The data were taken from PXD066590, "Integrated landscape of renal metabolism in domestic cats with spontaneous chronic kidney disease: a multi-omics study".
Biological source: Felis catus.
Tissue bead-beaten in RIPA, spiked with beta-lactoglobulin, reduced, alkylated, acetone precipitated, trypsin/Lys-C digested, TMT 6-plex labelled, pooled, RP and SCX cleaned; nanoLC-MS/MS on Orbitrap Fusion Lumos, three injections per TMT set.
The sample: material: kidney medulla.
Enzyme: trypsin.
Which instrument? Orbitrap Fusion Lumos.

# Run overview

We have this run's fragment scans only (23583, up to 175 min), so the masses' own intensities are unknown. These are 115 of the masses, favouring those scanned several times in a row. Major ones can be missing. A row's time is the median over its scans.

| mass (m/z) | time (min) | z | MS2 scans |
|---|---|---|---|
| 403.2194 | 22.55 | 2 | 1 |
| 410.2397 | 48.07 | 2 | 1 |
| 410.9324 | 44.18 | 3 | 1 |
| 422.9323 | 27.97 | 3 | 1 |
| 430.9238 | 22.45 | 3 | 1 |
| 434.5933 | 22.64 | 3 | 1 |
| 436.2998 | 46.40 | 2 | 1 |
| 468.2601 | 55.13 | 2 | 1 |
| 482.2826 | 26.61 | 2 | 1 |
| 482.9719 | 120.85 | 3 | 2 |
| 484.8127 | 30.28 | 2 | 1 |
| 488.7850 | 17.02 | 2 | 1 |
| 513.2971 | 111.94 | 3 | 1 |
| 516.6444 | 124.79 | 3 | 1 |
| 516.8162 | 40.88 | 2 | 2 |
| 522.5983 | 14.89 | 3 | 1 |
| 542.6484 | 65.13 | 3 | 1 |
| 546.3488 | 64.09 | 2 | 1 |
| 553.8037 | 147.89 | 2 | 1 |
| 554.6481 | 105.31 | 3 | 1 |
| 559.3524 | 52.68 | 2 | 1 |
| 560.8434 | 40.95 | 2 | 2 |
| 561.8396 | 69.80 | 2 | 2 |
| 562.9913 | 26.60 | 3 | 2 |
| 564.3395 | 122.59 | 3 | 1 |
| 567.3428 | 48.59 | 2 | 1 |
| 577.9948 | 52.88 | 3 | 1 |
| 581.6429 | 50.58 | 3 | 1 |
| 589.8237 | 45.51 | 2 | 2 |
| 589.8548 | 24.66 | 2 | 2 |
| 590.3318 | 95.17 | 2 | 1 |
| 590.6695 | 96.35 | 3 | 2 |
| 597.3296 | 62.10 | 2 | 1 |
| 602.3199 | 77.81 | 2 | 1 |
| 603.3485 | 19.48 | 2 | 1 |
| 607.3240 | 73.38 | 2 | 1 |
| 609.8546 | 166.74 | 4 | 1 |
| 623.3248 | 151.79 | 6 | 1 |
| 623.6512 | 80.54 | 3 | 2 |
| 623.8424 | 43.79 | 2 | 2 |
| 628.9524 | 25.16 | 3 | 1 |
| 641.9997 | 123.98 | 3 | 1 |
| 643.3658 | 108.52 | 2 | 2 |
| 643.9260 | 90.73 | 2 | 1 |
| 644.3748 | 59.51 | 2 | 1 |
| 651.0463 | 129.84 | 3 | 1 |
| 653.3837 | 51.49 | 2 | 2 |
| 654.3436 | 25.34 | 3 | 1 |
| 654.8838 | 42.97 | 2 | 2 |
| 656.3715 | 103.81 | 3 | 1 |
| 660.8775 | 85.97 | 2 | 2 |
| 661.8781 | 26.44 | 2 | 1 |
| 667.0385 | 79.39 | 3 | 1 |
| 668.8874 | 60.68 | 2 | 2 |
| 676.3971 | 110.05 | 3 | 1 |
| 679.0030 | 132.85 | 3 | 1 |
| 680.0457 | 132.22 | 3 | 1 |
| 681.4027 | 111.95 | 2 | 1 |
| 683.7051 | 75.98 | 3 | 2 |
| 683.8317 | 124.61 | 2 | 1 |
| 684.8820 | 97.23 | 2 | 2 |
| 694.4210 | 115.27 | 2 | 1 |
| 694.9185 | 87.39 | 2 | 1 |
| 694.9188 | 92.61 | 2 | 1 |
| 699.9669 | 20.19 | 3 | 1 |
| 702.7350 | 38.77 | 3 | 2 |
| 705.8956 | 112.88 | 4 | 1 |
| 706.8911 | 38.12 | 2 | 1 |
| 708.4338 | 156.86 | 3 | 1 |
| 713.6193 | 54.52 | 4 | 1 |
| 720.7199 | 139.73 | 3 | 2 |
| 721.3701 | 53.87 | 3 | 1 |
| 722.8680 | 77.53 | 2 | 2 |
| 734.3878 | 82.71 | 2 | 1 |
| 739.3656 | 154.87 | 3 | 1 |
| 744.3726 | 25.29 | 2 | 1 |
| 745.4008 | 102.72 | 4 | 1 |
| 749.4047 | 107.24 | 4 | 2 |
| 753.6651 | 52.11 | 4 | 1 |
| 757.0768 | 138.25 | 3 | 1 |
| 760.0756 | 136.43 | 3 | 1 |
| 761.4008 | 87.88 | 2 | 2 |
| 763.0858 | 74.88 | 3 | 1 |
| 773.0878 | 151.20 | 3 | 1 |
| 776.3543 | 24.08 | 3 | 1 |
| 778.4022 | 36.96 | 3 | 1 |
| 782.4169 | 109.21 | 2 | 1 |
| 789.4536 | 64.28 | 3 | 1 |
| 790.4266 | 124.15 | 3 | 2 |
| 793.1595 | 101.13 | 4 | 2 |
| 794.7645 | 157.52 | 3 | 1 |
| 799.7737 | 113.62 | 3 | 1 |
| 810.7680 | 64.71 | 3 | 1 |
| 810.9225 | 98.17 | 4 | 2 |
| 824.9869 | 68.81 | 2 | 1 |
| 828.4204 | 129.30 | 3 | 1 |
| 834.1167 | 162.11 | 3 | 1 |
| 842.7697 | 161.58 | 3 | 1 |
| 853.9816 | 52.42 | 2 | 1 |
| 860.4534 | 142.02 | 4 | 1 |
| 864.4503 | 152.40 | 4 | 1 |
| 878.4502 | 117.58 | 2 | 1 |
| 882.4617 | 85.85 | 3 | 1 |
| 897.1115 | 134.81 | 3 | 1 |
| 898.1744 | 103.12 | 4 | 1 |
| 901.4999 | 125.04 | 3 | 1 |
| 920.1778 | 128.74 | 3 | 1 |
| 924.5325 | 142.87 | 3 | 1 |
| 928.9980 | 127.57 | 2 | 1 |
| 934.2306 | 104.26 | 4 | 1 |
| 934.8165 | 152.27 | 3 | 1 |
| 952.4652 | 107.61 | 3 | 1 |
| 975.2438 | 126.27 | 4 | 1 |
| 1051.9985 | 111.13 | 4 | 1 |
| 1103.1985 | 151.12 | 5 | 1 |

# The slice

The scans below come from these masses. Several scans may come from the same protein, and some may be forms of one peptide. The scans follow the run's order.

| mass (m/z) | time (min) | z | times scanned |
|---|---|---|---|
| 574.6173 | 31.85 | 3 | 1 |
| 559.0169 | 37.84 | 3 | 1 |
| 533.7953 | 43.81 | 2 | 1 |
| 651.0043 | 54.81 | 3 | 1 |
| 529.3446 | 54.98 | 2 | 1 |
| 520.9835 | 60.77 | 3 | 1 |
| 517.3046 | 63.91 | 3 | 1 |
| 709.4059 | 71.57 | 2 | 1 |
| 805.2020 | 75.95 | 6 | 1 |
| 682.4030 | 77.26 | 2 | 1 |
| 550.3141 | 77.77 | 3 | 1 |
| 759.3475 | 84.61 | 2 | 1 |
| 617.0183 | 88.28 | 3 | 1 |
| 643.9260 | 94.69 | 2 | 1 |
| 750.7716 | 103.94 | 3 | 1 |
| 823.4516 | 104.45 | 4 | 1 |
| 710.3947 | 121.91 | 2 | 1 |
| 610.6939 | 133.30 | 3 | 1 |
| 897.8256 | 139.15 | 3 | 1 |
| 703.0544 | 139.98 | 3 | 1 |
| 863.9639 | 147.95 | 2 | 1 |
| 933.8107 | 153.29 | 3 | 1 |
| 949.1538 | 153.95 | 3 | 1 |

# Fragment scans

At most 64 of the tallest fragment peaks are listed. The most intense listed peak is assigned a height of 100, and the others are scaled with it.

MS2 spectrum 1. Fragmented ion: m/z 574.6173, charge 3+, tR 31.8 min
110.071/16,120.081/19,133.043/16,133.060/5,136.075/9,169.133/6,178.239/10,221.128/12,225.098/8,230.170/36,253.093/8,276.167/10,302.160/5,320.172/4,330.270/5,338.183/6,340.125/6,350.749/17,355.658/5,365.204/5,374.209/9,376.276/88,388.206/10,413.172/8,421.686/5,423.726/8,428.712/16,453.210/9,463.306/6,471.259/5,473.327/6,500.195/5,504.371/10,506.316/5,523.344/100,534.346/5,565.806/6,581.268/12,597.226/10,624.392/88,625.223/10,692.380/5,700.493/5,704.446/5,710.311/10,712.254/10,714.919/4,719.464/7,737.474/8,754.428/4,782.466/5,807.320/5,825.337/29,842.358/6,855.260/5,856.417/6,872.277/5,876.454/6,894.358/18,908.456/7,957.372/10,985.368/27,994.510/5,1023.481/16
Explained peaks: imm H at 110.071, imm F at 120.081, imm C(cam) at 133.043, int(SH) at 225.098, intact tag at 230.170, int(HD) at 253.093, b3-H2O at 320.172, b3 at 338.183, int(SHD) at 340.125, b6^2+ at 355.658, y1 at 376.276, b7^2+ at 413.172, b4 at 453.210, y2-NH3 at 506.316, y2 at 523.344, b5 at 581.268, y3 at 624.392, b6 at 710.311, y4-H2O at 719.464, y4 at 737.474, b7-H2O at 807.320, b7 at 825.337, a8 at 957.372, b8 at 985.368
Possible sequences:
#1 ISHDQEDC(+57.02)LTFK(+229.16): firm
Protein: Complement C3 (C3, A0ABI8ASK7)

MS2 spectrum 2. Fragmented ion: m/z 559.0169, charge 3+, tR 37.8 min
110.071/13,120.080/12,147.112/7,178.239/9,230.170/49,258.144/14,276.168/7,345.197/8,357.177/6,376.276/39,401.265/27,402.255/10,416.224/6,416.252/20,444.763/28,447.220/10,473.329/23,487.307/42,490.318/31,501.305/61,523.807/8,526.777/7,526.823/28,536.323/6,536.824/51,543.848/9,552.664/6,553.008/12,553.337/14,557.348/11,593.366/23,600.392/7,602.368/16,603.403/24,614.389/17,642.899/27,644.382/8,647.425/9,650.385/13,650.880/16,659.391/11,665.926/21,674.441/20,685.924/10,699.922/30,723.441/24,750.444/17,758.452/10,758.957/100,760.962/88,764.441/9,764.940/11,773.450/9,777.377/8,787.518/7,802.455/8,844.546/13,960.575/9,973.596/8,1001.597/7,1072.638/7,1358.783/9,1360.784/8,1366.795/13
Explained peaks: intact tag at 230.170, b1 at 345.197, y1 at 376.276, b3^2+ at 416.252, b4^2+ at 444.763, y2 at 490.318, b5^2+ at 501.305, b6^2+ at 536.824, p-H2O^3+ at 553.008, p-NH3^3+ at 553.337, b7^2+ at 593.366, y3 at 603.403, b8^2+ at 650.385, y8^2+ at 665.926, y4 at 674.441, y5 at 787.518, y6 at 844.546, y7 at 973.596, b5 at 1001.597, b6 at 1072.638
Possible sequences:
#1 (+229.16)-DK(+229.16)EGLALNK(+229.16): firm
Protein: Plasmalemma vesicle associated protein (PLVAP, A0ABI8A7S7)

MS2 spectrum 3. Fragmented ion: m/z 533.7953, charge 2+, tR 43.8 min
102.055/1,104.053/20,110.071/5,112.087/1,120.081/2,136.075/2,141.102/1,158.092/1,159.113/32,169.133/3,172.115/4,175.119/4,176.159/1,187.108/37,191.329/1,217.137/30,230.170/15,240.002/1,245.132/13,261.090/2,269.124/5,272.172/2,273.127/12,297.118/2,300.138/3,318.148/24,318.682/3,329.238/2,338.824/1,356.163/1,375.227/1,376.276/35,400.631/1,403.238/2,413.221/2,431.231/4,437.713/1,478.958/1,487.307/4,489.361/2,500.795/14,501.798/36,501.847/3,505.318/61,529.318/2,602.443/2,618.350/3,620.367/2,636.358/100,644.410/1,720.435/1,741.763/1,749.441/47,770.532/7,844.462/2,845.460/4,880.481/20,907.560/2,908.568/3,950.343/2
Explained peaks: imm E at 102.055, imm M at 104.053, a2 at 159.113, b2 at 187.108, int(ML-CO) at 217.137, intact tag at 230.170, int(ML) at 245.132, int(ME) at 261.090, b3-H2O at 300.138, b3 at 318.148, y4^2+ at 375.227, y1 at 376.276, a4 at 403.238, b4-H2O at 413.221, b4 at 431.231, y2-H2O at 487.307, y2 at 505.318, y3-H2O at 618.350, y3 at 636.358, y4 at 749.441, y5 at 880.481
Possible sequences:
#1 SVMLMEK(+229.16): firm
Protein: Complement C3 (C3, A0ABI8ASK7)

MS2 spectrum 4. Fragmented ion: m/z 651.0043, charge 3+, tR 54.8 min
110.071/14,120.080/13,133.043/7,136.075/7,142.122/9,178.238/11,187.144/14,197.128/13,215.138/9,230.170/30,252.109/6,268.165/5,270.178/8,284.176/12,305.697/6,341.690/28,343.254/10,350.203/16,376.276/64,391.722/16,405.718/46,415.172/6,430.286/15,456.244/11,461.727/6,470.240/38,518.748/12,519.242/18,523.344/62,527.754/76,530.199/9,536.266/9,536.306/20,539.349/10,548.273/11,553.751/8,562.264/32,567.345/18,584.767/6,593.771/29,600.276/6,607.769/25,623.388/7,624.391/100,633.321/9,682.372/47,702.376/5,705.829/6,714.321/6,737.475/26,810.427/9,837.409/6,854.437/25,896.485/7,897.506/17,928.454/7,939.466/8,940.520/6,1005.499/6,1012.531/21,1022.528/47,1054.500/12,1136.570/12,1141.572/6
Against scan 1, the neutral mass is about 229.16 Da heavier. Recurring here: scan 1's y1, y2, y3 and y4. Shifted by that mass, divided by the ion's charge: that scan's b3 to 567.345, b4 to 682.372, b5 to 810.427, b6 to 939.466, b6^2+ to 470.240.
Explained peaks: imm H at 110.071, imm F at 120.080, imm C(cam) at 133.043, int(LT-CO) at 187.144, int(LT-H2O) at 197.128, int(LT) at 215.138, intact tag at 230.170, b3^2+ at 284.176, b4^2+ at 341.690, b1 at 343.254, y1 at 376.276, b5^2+ at 405.718, b2 at 430.286, b6-NH3^2+ at 461.727, b6^2+ at 470.240, b7-H2O^2+ at 518.748, b7-NH3^2+ at 519.242, y2 at 523.344, b7^2+ at 527.754, a3 at 539.349, b3 at 567.345, b8^2+ at 607.769, y3 at 624.391, b4 at 682.372, b10-H2O^2+ at 705.829, y4 at 737.475, b5 at 810.427, y5 at 897.506, b6 at 939.466, y6 at 1012.531, b7 at 1054.500, y7 at 1141.572
Possible sequences:
#1 (+229.16)-ISHDQEDC(+57.02)LTFK(+229.16): firm
Protein: Complement C3 (C3, A0ABI8ASK7)

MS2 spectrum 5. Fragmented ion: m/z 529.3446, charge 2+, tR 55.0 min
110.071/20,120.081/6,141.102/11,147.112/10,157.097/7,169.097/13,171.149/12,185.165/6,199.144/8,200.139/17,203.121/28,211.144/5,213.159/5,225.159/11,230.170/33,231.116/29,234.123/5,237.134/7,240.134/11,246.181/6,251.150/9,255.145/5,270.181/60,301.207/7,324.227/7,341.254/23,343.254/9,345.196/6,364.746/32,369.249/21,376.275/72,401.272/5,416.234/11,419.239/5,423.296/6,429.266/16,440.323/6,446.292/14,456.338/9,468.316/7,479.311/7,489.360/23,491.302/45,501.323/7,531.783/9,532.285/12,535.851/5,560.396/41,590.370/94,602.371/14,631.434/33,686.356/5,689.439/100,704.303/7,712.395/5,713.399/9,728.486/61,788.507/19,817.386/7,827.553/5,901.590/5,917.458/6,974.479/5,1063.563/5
Explained peaks: b2 at 157.097, intact tag at 230.170, b3 at 270.181, a4 at 341.254, b4 at 369.249, y1 at 376.275, a5 at 440.323, b5 at 468.316, y2 at 491.302, y3 at 590.370, y4 at 689.439, y5 at 788.507, y6 at 901.590
Possible sequences:
#1 VGLVVVDK(+229.16): firm
Protein: Complement C3 (C3, A0ABI8ASK7)

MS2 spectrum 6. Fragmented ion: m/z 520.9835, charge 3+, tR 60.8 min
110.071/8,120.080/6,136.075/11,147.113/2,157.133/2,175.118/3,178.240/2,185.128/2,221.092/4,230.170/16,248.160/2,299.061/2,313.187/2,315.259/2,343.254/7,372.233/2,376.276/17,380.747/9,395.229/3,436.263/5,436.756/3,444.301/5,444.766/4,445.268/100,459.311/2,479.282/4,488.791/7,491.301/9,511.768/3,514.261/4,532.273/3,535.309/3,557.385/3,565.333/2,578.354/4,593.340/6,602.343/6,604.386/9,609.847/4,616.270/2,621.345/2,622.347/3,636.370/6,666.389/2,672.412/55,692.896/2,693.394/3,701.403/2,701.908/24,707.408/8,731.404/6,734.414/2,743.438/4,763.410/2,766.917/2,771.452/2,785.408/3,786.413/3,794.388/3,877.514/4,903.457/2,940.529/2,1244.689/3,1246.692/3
Explained peaks: intact tag at 230.170, a1 at 315.259, b1 at 343.254, y4-NH3^2+ at 372.233, y1 at 376.276, y4^2+ at 380.747, y5-H2O^2+ at 436.263, y5-NH3^2+ at 436.756, b2 at 444.301, y5^2+ at 445.268, b6^2+ at 479.282, y2 at 491.301, int(LDER) at 514.261, b3 at 557.385, b8^2+ at 593.340, y3 at 604.386, y8^2+ at 609.847, b4 at 672.412, b6-NH3 at 940.529
Possible sequences:
#1 (+229.16)-ITLDERLDK(+229.16): firm
Protein: a variant or close relative of Complement C3 (C3, A0ABI8ASK7)

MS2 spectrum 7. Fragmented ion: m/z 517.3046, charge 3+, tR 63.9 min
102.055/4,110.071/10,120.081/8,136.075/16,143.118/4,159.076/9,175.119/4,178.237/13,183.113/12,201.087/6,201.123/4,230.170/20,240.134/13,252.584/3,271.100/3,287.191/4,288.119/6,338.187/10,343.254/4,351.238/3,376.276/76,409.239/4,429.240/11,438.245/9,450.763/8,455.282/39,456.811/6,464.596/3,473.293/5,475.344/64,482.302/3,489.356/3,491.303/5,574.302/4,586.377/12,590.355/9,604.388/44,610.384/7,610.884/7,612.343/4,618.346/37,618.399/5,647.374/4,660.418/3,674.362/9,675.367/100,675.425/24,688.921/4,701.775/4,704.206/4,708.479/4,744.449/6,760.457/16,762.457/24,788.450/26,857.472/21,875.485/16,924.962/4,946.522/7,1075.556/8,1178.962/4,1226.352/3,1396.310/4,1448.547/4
Explained peaks: imm E at 102.055, imm Y at 136.075, int(SA) at 159.076, int(LS-H2O) at 183.113, int(AE) at 201.087, int(LS) at 201.123, intact tag at 230.170, b1 at 287.191, int(SAE) at 288.119, y1 at 376.276, b3 at 455.282, y2 at 475.344, y3-H2O at 586.377, a4 at 590.355, y3 at 604.388, b4 at 618.346, a5 at 647.374, b5 at 675.367, y4 at 675.425, y5-H2O at 744.449, a6 at 760.457, y5 at 762.457, b6 at 788.450, b7-H2O at 857.472, b7 at 875.485, b8 at 946.522, b9 at 1075.556
Possible sequences:
#1 (+229.16)-GPAYGLSAEVK(+229.16): firm
Protein: Calponin (CNN1, A0ABI7ZVX9)

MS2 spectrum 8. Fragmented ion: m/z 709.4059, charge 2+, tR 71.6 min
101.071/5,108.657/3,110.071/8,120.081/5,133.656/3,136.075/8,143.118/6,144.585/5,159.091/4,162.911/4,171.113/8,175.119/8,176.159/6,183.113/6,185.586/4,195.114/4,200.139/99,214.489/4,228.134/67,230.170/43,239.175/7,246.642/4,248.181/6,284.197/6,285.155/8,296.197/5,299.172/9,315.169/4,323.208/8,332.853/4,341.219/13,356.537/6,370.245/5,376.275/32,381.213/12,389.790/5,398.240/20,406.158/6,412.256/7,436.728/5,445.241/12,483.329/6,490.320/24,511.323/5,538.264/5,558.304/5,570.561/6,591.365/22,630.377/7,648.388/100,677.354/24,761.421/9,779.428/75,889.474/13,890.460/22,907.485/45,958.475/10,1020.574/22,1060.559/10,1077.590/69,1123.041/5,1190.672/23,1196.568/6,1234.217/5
Explained peaks: imm Q at 101.071, int(IG-CO) at 143.118, int(IG) at 171.113, a2 at 200.139, b2 at 228.134, intact tag at 230.170, int(IIG) at 284.197, int(GLQ) at 299.172, b3-H2O at 323.208, b3 at 341.219, a4 at 370.245, y1 at 376.275, b4-NH3 at 381.213, b4 at 398.240, int(IGLQ) at 412.256, y6-H2O^2+ at 445.241, a5 at 483.329, y2 at 490.320, b5 at 511.323, y3 at 591.365, y4-H2O at 630.377, y4 at 648.388, y5-H2O at 761.421, y5 at 779.428, y6-H2O at 889.474, y6-NH3 at 890.460, y6 at 907.485, y7 at 1020.574, y8-NH3 at 1060.559, y8 at 1077.590, y9 at 1190.672
Possible sequences:
#1 NIIGLQMGTNK(+229.16): firm
Protein: Calponin (CNN1, A0ABI7ZVX9)

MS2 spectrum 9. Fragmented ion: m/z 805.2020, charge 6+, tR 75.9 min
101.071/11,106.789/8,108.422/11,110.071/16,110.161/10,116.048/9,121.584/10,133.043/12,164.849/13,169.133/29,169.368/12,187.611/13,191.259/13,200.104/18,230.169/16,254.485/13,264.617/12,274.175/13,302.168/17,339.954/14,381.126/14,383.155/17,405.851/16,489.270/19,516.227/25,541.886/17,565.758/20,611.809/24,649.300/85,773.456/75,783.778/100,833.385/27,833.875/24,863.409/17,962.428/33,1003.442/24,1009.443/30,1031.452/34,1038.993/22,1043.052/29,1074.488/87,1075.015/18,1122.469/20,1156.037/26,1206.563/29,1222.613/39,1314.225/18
Explained peaks: imm Q at 101.071, imm H at 110.071, imm C(cam) at 133.043, intact tag at 230.169, b2 at 489.270, y10^2+ at 611.809, b3 at 649.300, b5 at 833.385, b6 at 962.428, y17^2+ at 1038.993, y19^2+ at 1156.037, y20^2+ at 1206.563, y10 at 1222.613
Possible sequences:
#1 (+229.16)-C(+57.02)VC(+57.02)PSEC(+57.02)VALAQPVC(+57.02)GSDGHTYASEC(+57.02)ELHVHAC(+57.02)THQISLR at M+1: good
Protein: Agrin (AGRN, A0ABI7YBZ4)

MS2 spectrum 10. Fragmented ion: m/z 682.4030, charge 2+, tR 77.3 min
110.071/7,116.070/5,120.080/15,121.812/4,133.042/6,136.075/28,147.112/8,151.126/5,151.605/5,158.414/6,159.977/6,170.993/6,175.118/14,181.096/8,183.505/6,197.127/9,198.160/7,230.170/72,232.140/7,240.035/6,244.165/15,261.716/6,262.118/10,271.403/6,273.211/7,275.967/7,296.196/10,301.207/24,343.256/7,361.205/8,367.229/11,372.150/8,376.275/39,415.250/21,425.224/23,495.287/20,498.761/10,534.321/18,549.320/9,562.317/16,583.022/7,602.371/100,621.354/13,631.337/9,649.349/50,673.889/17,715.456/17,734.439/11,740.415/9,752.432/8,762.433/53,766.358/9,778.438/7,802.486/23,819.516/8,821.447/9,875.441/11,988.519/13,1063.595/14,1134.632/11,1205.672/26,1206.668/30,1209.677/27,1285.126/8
Explained peaks: imm F at 120.080, intact tag at 230.170, int(NF) at 262.118, a1 at 273.211, b1 at 301.207, y1 at 376.275, b2 at 415.250, a3 at 534.321, b3 at 562.317, y3 at 602.371, a4 at 621.354, b4-H2O at 631.337, b4 at 649.349, p-NH3^2+ at 673.889, y4 at 715.456, a5 at 734.439, b5 at 762.433, y5 at 802.486, b7 at 988.519, y7 at 1063.595
Possible sequences:
#1 (+229.16)-ANFSLPEK(+229.16): firm
Protein: Uncharacterized protein (HNRNPUL2, A0ABI7YLJ9)

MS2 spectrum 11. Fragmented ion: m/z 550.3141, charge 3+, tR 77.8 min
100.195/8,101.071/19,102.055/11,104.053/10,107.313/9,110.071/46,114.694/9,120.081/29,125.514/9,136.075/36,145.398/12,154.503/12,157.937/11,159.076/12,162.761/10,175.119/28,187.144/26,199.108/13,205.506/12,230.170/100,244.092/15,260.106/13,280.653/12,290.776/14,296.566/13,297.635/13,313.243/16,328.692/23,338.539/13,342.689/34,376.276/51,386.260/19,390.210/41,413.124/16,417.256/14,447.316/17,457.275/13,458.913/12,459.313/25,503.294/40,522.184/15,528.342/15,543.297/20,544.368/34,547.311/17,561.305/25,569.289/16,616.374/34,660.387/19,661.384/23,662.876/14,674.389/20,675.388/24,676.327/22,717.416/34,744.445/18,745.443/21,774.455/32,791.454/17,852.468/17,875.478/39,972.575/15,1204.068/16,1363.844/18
Explained peaks: imm Q at 101.071, imm M at 104.053, y1 at 175.119, intact tag at 230.170, y4 at 390.210, b2 at 459.313, y5 at 503.294, y6 at 616.374, b4 at 675.388, b5 at 774.455, y8 at 875.478
Possible sequences:
#1 TK(+229.16)DTVMQLLGSAR: firm
Protein: Plasmalemma vesicle associated protein (PLVAP, A0ABI8A7S7)

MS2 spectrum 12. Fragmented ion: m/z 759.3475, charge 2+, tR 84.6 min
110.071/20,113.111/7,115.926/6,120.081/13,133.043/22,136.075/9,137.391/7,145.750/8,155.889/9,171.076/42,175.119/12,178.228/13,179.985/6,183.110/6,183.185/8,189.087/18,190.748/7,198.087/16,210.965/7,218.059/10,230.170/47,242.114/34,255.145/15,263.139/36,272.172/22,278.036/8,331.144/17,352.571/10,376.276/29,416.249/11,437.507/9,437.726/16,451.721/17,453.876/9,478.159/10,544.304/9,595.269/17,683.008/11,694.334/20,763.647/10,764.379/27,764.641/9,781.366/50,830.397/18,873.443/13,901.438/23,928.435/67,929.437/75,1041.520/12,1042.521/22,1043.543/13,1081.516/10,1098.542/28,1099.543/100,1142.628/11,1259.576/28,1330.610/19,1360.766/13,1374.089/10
Explained peaks: none made
Possible sequences: not identified

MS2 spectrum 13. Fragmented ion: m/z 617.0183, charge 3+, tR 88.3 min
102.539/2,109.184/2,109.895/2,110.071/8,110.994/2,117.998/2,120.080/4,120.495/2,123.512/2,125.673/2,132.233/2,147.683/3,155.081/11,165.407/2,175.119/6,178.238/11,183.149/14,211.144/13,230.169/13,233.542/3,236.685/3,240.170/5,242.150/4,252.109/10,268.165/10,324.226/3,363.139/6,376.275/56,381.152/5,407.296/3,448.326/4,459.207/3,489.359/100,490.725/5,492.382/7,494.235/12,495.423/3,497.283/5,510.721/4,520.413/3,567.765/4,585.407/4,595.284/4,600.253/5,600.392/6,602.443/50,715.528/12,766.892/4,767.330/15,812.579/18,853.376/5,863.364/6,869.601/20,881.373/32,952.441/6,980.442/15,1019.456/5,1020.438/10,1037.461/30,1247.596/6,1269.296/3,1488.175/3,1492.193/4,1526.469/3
Explained peaks: imm H at 110.071, int(GP) at 155.081, int(PL-CO) at 183.149, int(PL) at 211.144, intact tag at 230.169, b2 at 252.109, int(GPL) at 268.165, int(PLI) at 324.226, b3-H2O at 363.139, y1 at 376.275, b3 at 381.152, y2 at 489.359, b9^2+ at 490.725, b4 at 494.235, b10-NH3^2+ at 510.721, b11^2+ at 567.765, b5 at 595.284, y3 at 602.443, y4 at 715.528, b7 at 767.330, y5 at 812.579, a8 at 853.376, b8-H2O at 863.364, y6 at 869.601, b8 at 881.373, a9 at 952.441, b9 at 980.442, b10-H2O at 1019.456, b10-NH3 at 1020.438, b10 at 1037.461, b12 at 1247.596
Possible sequences:
#1 HNELTGDNVGPLILK(+229.16): firm
Protein: CDGSH iron-sulfur domain-containing protein 2 (A0ABI8A1S3)

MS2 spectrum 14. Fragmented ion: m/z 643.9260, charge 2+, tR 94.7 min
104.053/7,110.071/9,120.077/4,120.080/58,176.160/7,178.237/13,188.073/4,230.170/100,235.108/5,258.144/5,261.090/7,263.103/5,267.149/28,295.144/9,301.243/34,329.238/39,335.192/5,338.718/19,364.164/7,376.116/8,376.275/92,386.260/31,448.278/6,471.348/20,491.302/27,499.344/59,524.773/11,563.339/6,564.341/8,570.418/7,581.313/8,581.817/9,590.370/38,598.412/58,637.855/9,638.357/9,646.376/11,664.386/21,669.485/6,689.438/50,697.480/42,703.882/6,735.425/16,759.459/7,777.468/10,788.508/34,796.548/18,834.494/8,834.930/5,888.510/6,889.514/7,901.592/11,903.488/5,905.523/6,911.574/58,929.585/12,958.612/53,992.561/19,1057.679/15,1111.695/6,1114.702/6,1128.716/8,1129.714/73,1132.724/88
Against scan 5, this peptide measures about 229.16 Da heavier. Recurring here: that scan's y1, y2, y3, y4, y5 and y6. Moved by the same mass: scan 5's b2 to 386.260, b3 to 499.344, b4 to 598.412, b5 to 697.480.
Explained peaks: intact tag at 230.170, a1 at 301.243, b1 at 329.238, y1 at 376.275, b2 at 386.260, a3 at 471.348, y2 at 491.302, b3 at 499.344, a4 at 570.418, y3 at 590.370, b4 at 598.412, a5 at 669.485, y4 at 689.438, b5 at 697.480, y5 at 788.508, b6 at 796.548, y6 at 901.592, b7 at 911.574, y7 at 958.612
Possible sequences:
#1 (+229.16)-VGLVVVDK(+229.16): firm
Protein: Complement C3 (C3, A0ABI8ASK7)

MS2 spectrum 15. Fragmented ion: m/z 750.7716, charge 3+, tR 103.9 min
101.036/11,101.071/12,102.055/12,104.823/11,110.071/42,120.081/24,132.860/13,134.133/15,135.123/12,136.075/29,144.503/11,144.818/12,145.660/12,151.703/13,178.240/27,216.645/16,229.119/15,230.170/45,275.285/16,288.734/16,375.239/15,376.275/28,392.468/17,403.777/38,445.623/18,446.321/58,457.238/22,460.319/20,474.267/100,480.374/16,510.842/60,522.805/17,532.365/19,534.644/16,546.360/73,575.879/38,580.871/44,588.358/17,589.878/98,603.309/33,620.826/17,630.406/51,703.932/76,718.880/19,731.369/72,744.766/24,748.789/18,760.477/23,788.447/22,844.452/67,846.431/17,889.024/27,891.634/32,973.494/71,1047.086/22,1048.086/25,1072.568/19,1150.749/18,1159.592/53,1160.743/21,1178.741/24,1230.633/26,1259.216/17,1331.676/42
Explained peaks: imm Q at 101.071, imm E at 102.055, int(VE) at 229.119, intact tag at 230.170, b5^2+ at 403.777, y4-NH3 at 457.238, b6^2+ at 460.319, y4 at 474.267, b7^2+ at 510.842, b8^2+ at 546.360, b9-H2O^2+ at 580.871, b9^2+ at 589.878, y5 at 603.309, b10-H2O^2+ at 630.406, b11^2+ at 703.932, y6 at 731.369, p-H2O^3+ at 744.766, b12^2+ at 760.477, y7 at 844.452, b14^2+ at 889.024, y8 at 973.494, y9 at 1072.568, a9 at 1150.749, y10 at 1159.592, b9-H2O at 1160.743, b9 at 1178.741, y11 at 1230.633, y12 at 1331.676
Possible sequences:
#1 (+229.16)-LRPIPITASVEIQEPTTR: firm
Protein: Integrin subunit alpha 6 (ITGA6, A0ABI7ZUC6)

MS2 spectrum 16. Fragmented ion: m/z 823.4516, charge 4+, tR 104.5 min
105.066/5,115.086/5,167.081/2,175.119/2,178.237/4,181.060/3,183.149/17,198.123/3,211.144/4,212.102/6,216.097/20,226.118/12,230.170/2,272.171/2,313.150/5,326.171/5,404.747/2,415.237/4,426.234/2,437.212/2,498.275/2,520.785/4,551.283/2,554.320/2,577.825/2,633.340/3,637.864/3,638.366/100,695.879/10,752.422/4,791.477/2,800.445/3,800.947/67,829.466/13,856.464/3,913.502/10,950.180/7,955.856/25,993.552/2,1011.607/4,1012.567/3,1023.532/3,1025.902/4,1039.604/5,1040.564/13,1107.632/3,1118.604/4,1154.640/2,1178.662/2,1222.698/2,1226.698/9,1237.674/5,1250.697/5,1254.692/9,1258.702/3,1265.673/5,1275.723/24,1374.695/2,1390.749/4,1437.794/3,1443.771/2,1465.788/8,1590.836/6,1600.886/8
Explained peaks: y1 at 175.119, int(PI-CO) at 183.149, int(QP-CO) at 198.123, int(PI) at 211.144, int(PN) at 212.102, b2 at 216.097, int(QP) at 226.118, intact tag at 230.170, b3 at 313.150, int(PID) at 326.171, y4^2+ at 404.747, b4 at 426.234, int(PNPQ) at 437.212, int(PQPID) at 551.283, y7^2+ at 554.320, y9^2+ at 638.366, y10^2+ at 695.879, y11^2+ at 752.422, y12^2+ at 800.947, y13-NH3^2+ at 856.464, y14^2+ at 913.502, y25^3+ at 955.856, y26^3+ at 993.552, y27^3+ at 1025.902, y7 at 1107.632, y8 at 1178.662, a13 at 1226.698, b13-NH3 at 1237.674, b13 at 1254.692, y9-NH3 at 1258.702, y9 at 1275.723, y10 at 1390.749, a15 at 1437.794, b15 at 1465.788, y12 at 1600.886
Possible sequences:
#1 SQPIPGPRPVGPAPNPQPIDPAGLEEFK(+229.16)R: good
Protein: Plasmalemma vesicle associated protein (PLVAP, A0ABI8A7S7)

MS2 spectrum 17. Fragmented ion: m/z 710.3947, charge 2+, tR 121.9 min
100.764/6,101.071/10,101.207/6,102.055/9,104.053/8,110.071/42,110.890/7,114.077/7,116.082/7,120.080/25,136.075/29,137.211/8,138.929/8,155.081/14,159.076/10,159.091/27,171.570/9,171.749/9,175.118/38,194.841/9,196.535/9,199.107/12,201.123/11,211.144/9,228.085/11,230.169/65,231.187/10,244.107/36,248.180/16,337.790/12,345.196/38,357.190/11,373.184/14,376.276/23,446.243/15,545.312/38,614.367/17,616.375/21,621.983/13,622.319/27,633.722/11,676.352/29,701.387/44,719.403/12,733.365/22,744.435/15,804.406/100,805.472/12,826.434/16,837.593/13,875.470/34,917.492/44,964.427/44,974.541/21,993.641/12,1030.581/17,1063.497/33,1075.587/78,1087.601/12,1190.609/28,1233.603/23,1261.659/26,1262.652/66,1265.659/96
Compared with scan 11, the neutral mass is about 229.15 Da lighter. Shared peaks include scan 11's y1, y6 and y8. Shifted by that mass: scan 11's b4 to 446.243 (b2 here), b5 to 545.312 (b3 here).
Explained peaks: imm Q at 101.071, imm M at 104.053, y1 at 175.118, intact tag at 230.169, b1 at 345.196, y4-NH3 at 373.184, b2 at 446.243, b3 at 545.312, y6 at 616.375, b4 at 676.352, p-H2O^2+ at 701.387, y7 at 744.435, b5 at 804.406, y8 at 875.470, b6 at 917.492, y9 at 974.541, b7 at 1030.581, y10 at 1075.587, b8 at 1087.601
Possible sequences:
#1 (+229.16)-DTVMQLLGSAR: firm
Protein: Plasmalemma vesicle associated protein (PLVAP, A0ABI8A7S7)

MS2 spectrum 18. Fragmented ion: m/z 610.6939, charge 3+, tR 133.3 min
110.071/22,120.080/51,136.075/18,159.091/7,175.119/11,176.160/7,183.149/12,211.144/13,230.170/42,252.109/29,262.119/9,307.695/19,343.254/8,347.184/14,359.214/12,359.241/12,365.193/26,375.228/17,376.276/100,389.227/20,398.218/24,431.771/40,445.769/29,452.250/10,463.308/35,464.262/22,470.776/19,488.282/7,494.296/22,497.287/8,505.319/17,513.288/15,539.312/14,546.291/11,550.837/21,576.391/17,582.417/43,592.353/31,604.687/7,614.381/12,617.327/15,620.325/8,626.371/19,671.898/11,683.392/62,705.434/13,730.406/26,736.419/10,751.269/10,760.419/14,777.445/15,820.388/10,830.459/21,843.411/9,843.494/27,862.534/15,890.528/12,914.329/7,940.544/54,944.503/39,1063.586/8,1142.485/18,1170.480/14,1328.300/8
Explained peaks: imm Y at 136.075, y1 at 175.119, intact tag at 230.170, b3^2+ at 307.695, y3 at 359.241, b4^2+ at 389.227, b5^2+ at 445.769, y8^2+ at 470.776, y4 at 488.282, b6^2+ at 494.296, b7^2+ at 550.837, p-H2O^3+ at 604.687, b3 at 614.381, y5 at 617.327, b9^2+ at 671.898, y6 at 730.406, b10^2+ at 736.419, b4-NH3 at 760.419, b4 at 777.445, y7 at 843.494, a5 at 862.534, b5 at 890.528, y8 at 940.544
Possible sequences:
#1 (+229.16)-RVEYIPLLEEALR: firm
Protein: Acyl-CoA synthetase short-chain family member 3, mitochondrial (ACSS3, A0ABI7XHX6)

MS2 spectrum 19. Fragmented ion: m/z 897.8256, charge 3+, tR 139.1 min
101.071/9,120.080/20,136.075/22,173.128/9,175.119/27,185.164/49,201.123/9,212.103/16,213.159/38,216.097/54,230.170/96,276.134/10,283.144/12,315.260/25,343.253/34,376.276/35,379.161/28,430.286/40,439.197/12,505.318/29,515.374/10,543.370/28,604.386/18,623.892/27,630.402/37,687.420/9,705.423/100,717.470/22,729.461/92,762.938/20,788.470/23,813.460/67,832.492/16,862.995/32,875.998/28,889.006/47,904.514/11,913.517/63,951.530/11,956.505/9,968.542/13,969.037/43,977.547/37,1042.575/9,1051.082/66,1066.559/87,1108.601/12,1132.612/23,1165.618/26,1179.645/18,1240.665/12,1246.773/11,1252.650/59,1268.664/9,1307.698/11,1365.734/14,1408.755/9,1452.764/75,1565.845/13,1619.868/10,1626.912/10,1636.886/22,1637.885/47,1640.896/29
Explained peaks: imm Q at 101.071, imm F at 120.080, imm Y at 136.075, int(TV-CO) at 173.128, a2 at 185.164, int(TV) at 201.123, b2 at 213.159, int(SQ) at 216.097, intact tag at 230.170, int(FQ) at 276.134, y1 at 376.276, int(SQY) at 379.161, int(QYF) at 439.197, y2 at 505.318, y3 at 604.386, y7^2+ at 623.892, y8^2+ at 705.423, y4 at 717.470, y9^2+ at 762.938, y10^2+ at 813.460, y5 at 832.492, y11^2+ at 862.995, y12-H2O^2+ at 904.514, y12^2+ at 913.517, y13-H2O^2+ at 968.542, y13-NH3^2+ at 969.037, y13^2+ at 977.547, y14-NH3^2+ at 1042.575, y14^2+ at 1051.082, b9 at 1066.559, y15^2+ at 1132.612, y7 at 1246.773
Possible sequences:
#1 LVSQYFQTVTDYGK(+229.16)DLVEK(+229.16): firm
Protein: Apolipoprotein A-II (APOA2, A0ABI7XX38)

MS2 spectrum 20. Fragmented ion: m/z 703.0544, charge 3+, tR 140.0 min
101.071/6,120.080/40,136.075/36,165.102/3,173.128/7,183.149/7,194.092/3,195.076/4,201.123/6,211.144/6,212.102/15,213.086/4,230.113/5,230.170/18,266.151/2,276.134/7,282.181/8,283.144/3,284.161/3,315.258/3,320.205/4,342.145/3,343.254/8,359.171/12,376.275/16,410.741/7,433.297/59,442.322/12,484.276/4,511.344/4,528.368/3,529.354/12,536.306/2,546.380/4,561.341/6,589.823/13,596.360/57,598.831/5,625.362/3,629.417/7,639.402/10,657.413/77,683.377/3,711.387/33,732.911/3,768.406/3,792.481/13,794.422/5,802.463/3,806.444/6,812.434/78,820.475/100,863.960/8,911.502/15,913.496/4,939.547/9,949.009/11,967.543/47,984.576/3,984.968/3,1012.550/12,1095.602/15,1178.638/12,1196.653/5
Explained peaks: imm Q at 101.071, imm F at 120.080, imm Y at 136.075, int(TV-CO) at 173.128, int(TV) at 201.123, int(QT-H2O) at 212.102, int(QT) at 230.113, intact tag at 230.170, int(FQ) at 276.134, a1 at 315.258, b1 at 343.254, y1 at 376.275, y2 at 433.297, b2 at 442.322, b3-H2O at 511.344, b3 at 529.354, y3 at 596.360, a4 at 629.417, b4-H2O at 639.402, b4 at 657.413, y4 at 711.387, a5 at 792.481, y5-H2O at 794.422, b5-H2O at 802.463, y5 at 812.434, b5 at 820.475, y6 at 911.502, a6 at 939.547, b6 at 967.543, y7 at 1012.550, b7 at 1095.602, b8-H2O at 1178.638, b8 at 1196.653
Possible sequences:
#1 (+229.16)-LVSQYFQTVTDYGK(+229.16): firm
Protein: Apolipoprotein A-II (APOA2, A0ABI7XX38)

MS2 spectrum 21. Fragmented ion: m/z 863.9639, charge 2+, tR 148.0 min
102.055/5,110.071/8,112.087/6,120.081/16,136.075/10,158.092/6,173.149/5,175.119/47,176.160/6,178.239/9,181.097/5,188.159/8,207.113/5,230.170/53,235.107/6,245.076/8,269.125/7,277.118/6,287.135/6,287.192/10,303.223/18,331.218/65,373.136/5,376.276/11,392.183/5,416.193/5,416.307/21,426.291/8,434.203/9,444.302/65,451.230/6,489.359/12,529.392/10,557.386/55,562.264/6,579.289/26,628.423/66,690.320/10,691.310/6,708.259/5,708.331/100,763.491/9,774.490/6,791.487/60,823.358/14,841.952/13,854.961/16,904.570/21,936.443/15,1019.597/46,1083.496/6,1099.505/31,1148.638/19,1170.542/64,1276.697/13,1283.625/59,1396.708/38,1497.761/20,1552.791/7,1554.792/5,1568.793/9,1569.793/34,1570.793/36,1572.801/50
Explained peaks: imm E at 102.055, imm R-NH3 at 112.087, imm F at 120.081, imm Y at 136.075, y1-NH3 at 158.092, y1 at 175.119, int(AY-CO) at 207.113, intact tag at 230.170, int(AY) at 235.107, int(DE) at 245.076, int(FE) at 277.118, y2-NH3 at 287.135, a1 at 303.223, b1 at 331.218, int(DEQ) at 373.136, int(YID) at 392.183, a2 at 416.307, b2-H2O at 426.291, y3-NH3 at 434.203, b2 at 444.302, y3 at 451.230, a3 at 529.392, b3 at 557.386, y4-NH3 at 562.264, y4 at 579.289, b4 at 628.423, y5-H2O at 690.320, y5-NH3 at 691.310, y5 at 708.331, a5 at 763.491, b5 at 791.487, y6 at 823.358, p-H2O^2+ at 854.961, b6 at 904.570, y7 at 936.443, b7 at 1019.597, y8 at 1099.505, b8 at 1148.638, y9 at 1170.542, b9 at 1276.697, y10 at 1283.625, y11 at 1396.708
Possible sequences:
#1 (+229.16)-TIIAYIDEQFER: firm
Protein: Septin (SEPTIN2, A0ABI7XG04)

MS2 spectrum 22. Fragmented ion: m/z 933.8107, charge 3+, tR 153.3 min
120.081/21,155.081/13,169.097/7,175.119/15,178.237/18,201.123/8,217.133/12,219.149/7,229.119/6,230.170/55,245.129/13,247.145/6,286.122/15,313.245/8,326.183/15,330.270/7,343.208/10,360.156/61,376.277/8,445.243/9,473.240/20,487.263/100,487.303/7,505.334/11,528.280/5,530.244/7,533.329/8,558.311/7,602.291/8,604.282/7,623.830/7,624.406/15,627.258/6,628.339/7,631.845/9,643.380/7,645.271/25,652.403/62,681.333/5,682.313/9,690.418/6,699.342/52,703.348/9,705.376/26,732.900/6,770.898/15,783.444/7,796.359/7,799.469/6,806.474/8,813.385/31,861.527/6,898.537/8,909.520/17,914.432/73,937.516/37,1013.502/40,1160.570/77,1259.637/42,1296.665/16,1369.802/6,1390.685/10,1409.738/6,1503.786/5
Explained peaks: imm F at 120.081, int(PG) at 155.081, int(PA) at 169.097, y1 at 175.119, int(VT) at 201.123, int(PF-CO) at 217.133, int(VF-CO) at 219.149, int(DL) at 229.119, intact tag at 230.170, int(PF) at 245.129, int(VF) at 247.145, int(PGM) at 286.122, y3-NH3 at 326.183, y3 at 343.208, int(PFD) at 360.156, int(PFDL) at 473.240, y5 at 487.263, int(FK(+229.16)) at 505.334, int(PGMPF) at 530.244, y6 at 602.291, int(PFDLM) at 604.282, a3 at 624.406, int(K(+229.16)PGM) at 643.380, int(PGMPFD) at 645.271, b3 at 652.403, y7-H2O at 681.333, y7-NH3 at 682.313, y7 at 699.342, int(PFDLMV) at 703.348, b10^2+ at 705.376, b11^2+ at 770.898, y8-NH3 at 796.359, b5 at 806.474, y8 at 813.385, a6 at 909.520, y9 at 914.432, b6 at 937.516, y10 at 1013.502, y11 at 1160.570, y12 at 1259.637, b9 at 1296.665, y13 at 1390.685, b10 at 1409.738
Possible sequences:
#1 FFK(+229.16)PGMPFDLMVFVTNPDGSPAR: firm
Protein: Complement C3 (C3, A0ABI8ASK7)

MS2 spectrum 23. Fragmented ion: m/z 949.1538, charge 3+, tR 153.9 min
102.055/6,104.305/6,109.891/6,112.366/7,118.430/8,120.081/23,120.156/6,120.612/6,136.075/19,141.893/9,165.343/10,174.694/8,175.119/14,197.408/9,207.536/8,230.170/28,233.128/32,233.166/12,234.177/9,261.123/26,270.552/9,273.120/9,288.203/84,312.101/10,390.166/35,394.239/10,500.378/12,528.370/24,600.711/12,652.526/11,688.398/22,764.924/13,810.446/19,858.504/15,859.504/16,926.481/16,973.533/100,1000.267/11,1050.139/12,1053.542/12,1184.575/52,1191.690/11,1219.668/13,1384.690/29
Explained peaks: imm E at 102.055, imm F at 120.081, imm Y at 136.075, y1 at 175.119, intact tag at 230.170, int(PY-CO) at 233.128, int(PY) at 261.123, y2 at 288.203, int(PYE) at 390.166, b5^2+ at 394.239, a3 at 500.378, b3 at 528.370, b4 at 688.398, y6 at 810.446, b6 at 858.504, b6 iso1 at 859.504, b7 at 973.533, y8 at 1053.542, y9 at 1184.575, y11 at 1384.690
Possible sequences:
#1 K(+229.16)GIC(+57.02)VADPYEVTVMQDFFIDLR: good
Protein: Complement C3 (C3, A0ABI8ASK7)

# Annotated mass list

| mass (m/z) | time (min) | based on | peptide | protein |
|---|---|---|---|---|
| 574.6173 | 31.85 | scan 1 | ISHDQEDC(+57.02)LTFK(+229.16) | Complement C3 (A0ABI8ASK7) |
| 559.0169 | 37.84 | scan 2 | (+229.16)-DK(+229.16)EGLALNK(+229.16) | PLVAP |
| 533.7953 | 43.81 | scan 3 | SVMLMEK(+229.16) | Complement C3 (A0ABI8ASK7) |
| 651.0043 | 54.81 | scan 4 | (+229.16)-ISHDQEDC(+57.02)LTFK(+229.16) | Complement C3 (A0ABI8ASK7) |
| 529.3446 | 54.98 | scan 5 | VGLVVVDK(+229.16) | Complement C3 (A0ABI8ASK7) |
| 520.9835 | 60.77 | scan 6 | (+229.16)-ITLDERLDK(+229.16) | a variant or close relative of Complement C3 (A0ABI8ASK7) |
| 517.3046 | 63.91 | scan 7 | (+229.16)-GPAYGLSAEVK(+229.16) | CNN1 |
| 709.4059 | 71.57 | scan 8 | NIIGLQMGTNK(+229.16) | CNN1 |
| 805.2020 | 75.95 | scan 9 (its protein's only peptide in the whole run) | (+229.16)-C(+57.02)VC(+57.02)PSEC(+57.02)VALAQPVC(+57.02)GSDGHTYASEC(+57.02)ELHVHAC(+57.02)THQISLR at M+1 | AGRN (rests on one peptide) |
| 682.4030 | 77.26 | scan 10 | (+229.16)-ANFSLPEK(+229.16) | HNRNPUL2 |
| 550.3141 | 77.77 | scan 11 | TK(+229.16)DTVMQLLGSAR | PLVAP |
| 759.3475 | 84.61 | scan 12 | no label | - |
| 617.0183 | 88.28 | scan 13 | HNELTGDNVGPLILK(+229.16) | CDGSH iron-sulfur domain-containing protein 2 (A0ABI8A1S3) |
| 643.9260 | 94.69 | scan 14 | (+229.16)-VGLVVVDK(+229.16) | Complement C3 (A0ABI8ASK7) |
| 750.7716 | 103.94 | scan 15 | (+229.16)-LRPIPITASVEIQEPTTR | ITGA6 |
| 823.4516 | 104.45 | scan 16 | SQPIPGPRPVGPAPNPQPIDPAGLEEFK(+229.16)R | PLVAP |
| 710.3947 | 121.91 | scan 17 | (+229.16)-DTVMQLLGSAR | PLVAP |
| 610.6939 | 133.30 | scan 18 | (+229.16)-RVEYIPLLEEALR | ACSS3 |
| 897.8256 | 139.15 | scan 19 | LVSQYFQTVTDYGK(+229.16)DLVEK(+229.16) | APOA2 |
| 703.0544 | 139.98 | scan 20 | (+229.16)-LVSQYFQTVTDYGK(+229.16) | APOA2 |
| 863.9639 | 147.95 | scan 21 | (+229.16)-TIIAYIDEQFER | SEPTIN2 |
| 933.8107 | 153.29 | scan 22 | FFK(+229.16)PGMPFDLMVFVTNPDGSPAR | Complement C3 (A0ABI8ASK7) |
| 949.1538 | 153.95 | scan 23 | K(+229.16)GIC(+57.02)VADPYEVTVMQDFFIDLR | Complement C3 (A0ABI8ASK7) |

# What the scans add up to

- Scans 1, 3, 4, 5, 6, 14, 22 and 23: 6 peptides of Complement C3 (C3, A0ABI8ASK7) or of its close relatives.
- Scans 2, 11, 16 and 17: 4 peptides of Plasmalemma vesicle associated protein (PLVAP, A0ABI8A7S7). These scans cover residues 93-105, 181-189 and 393-421 of its 481 residues.
- Scans 7 and 8: 2 peptides of Calponin (CNN1, A0ABI7ZVX9). These scans cover residues 7-17 and 160-170 of its 295 residues.
- Scans 19 and 20: 2 peptides of Apolipoprotein A-II (APOA2, A0ABI7XX38). These scans cover residues 33-51 of its 82 residues.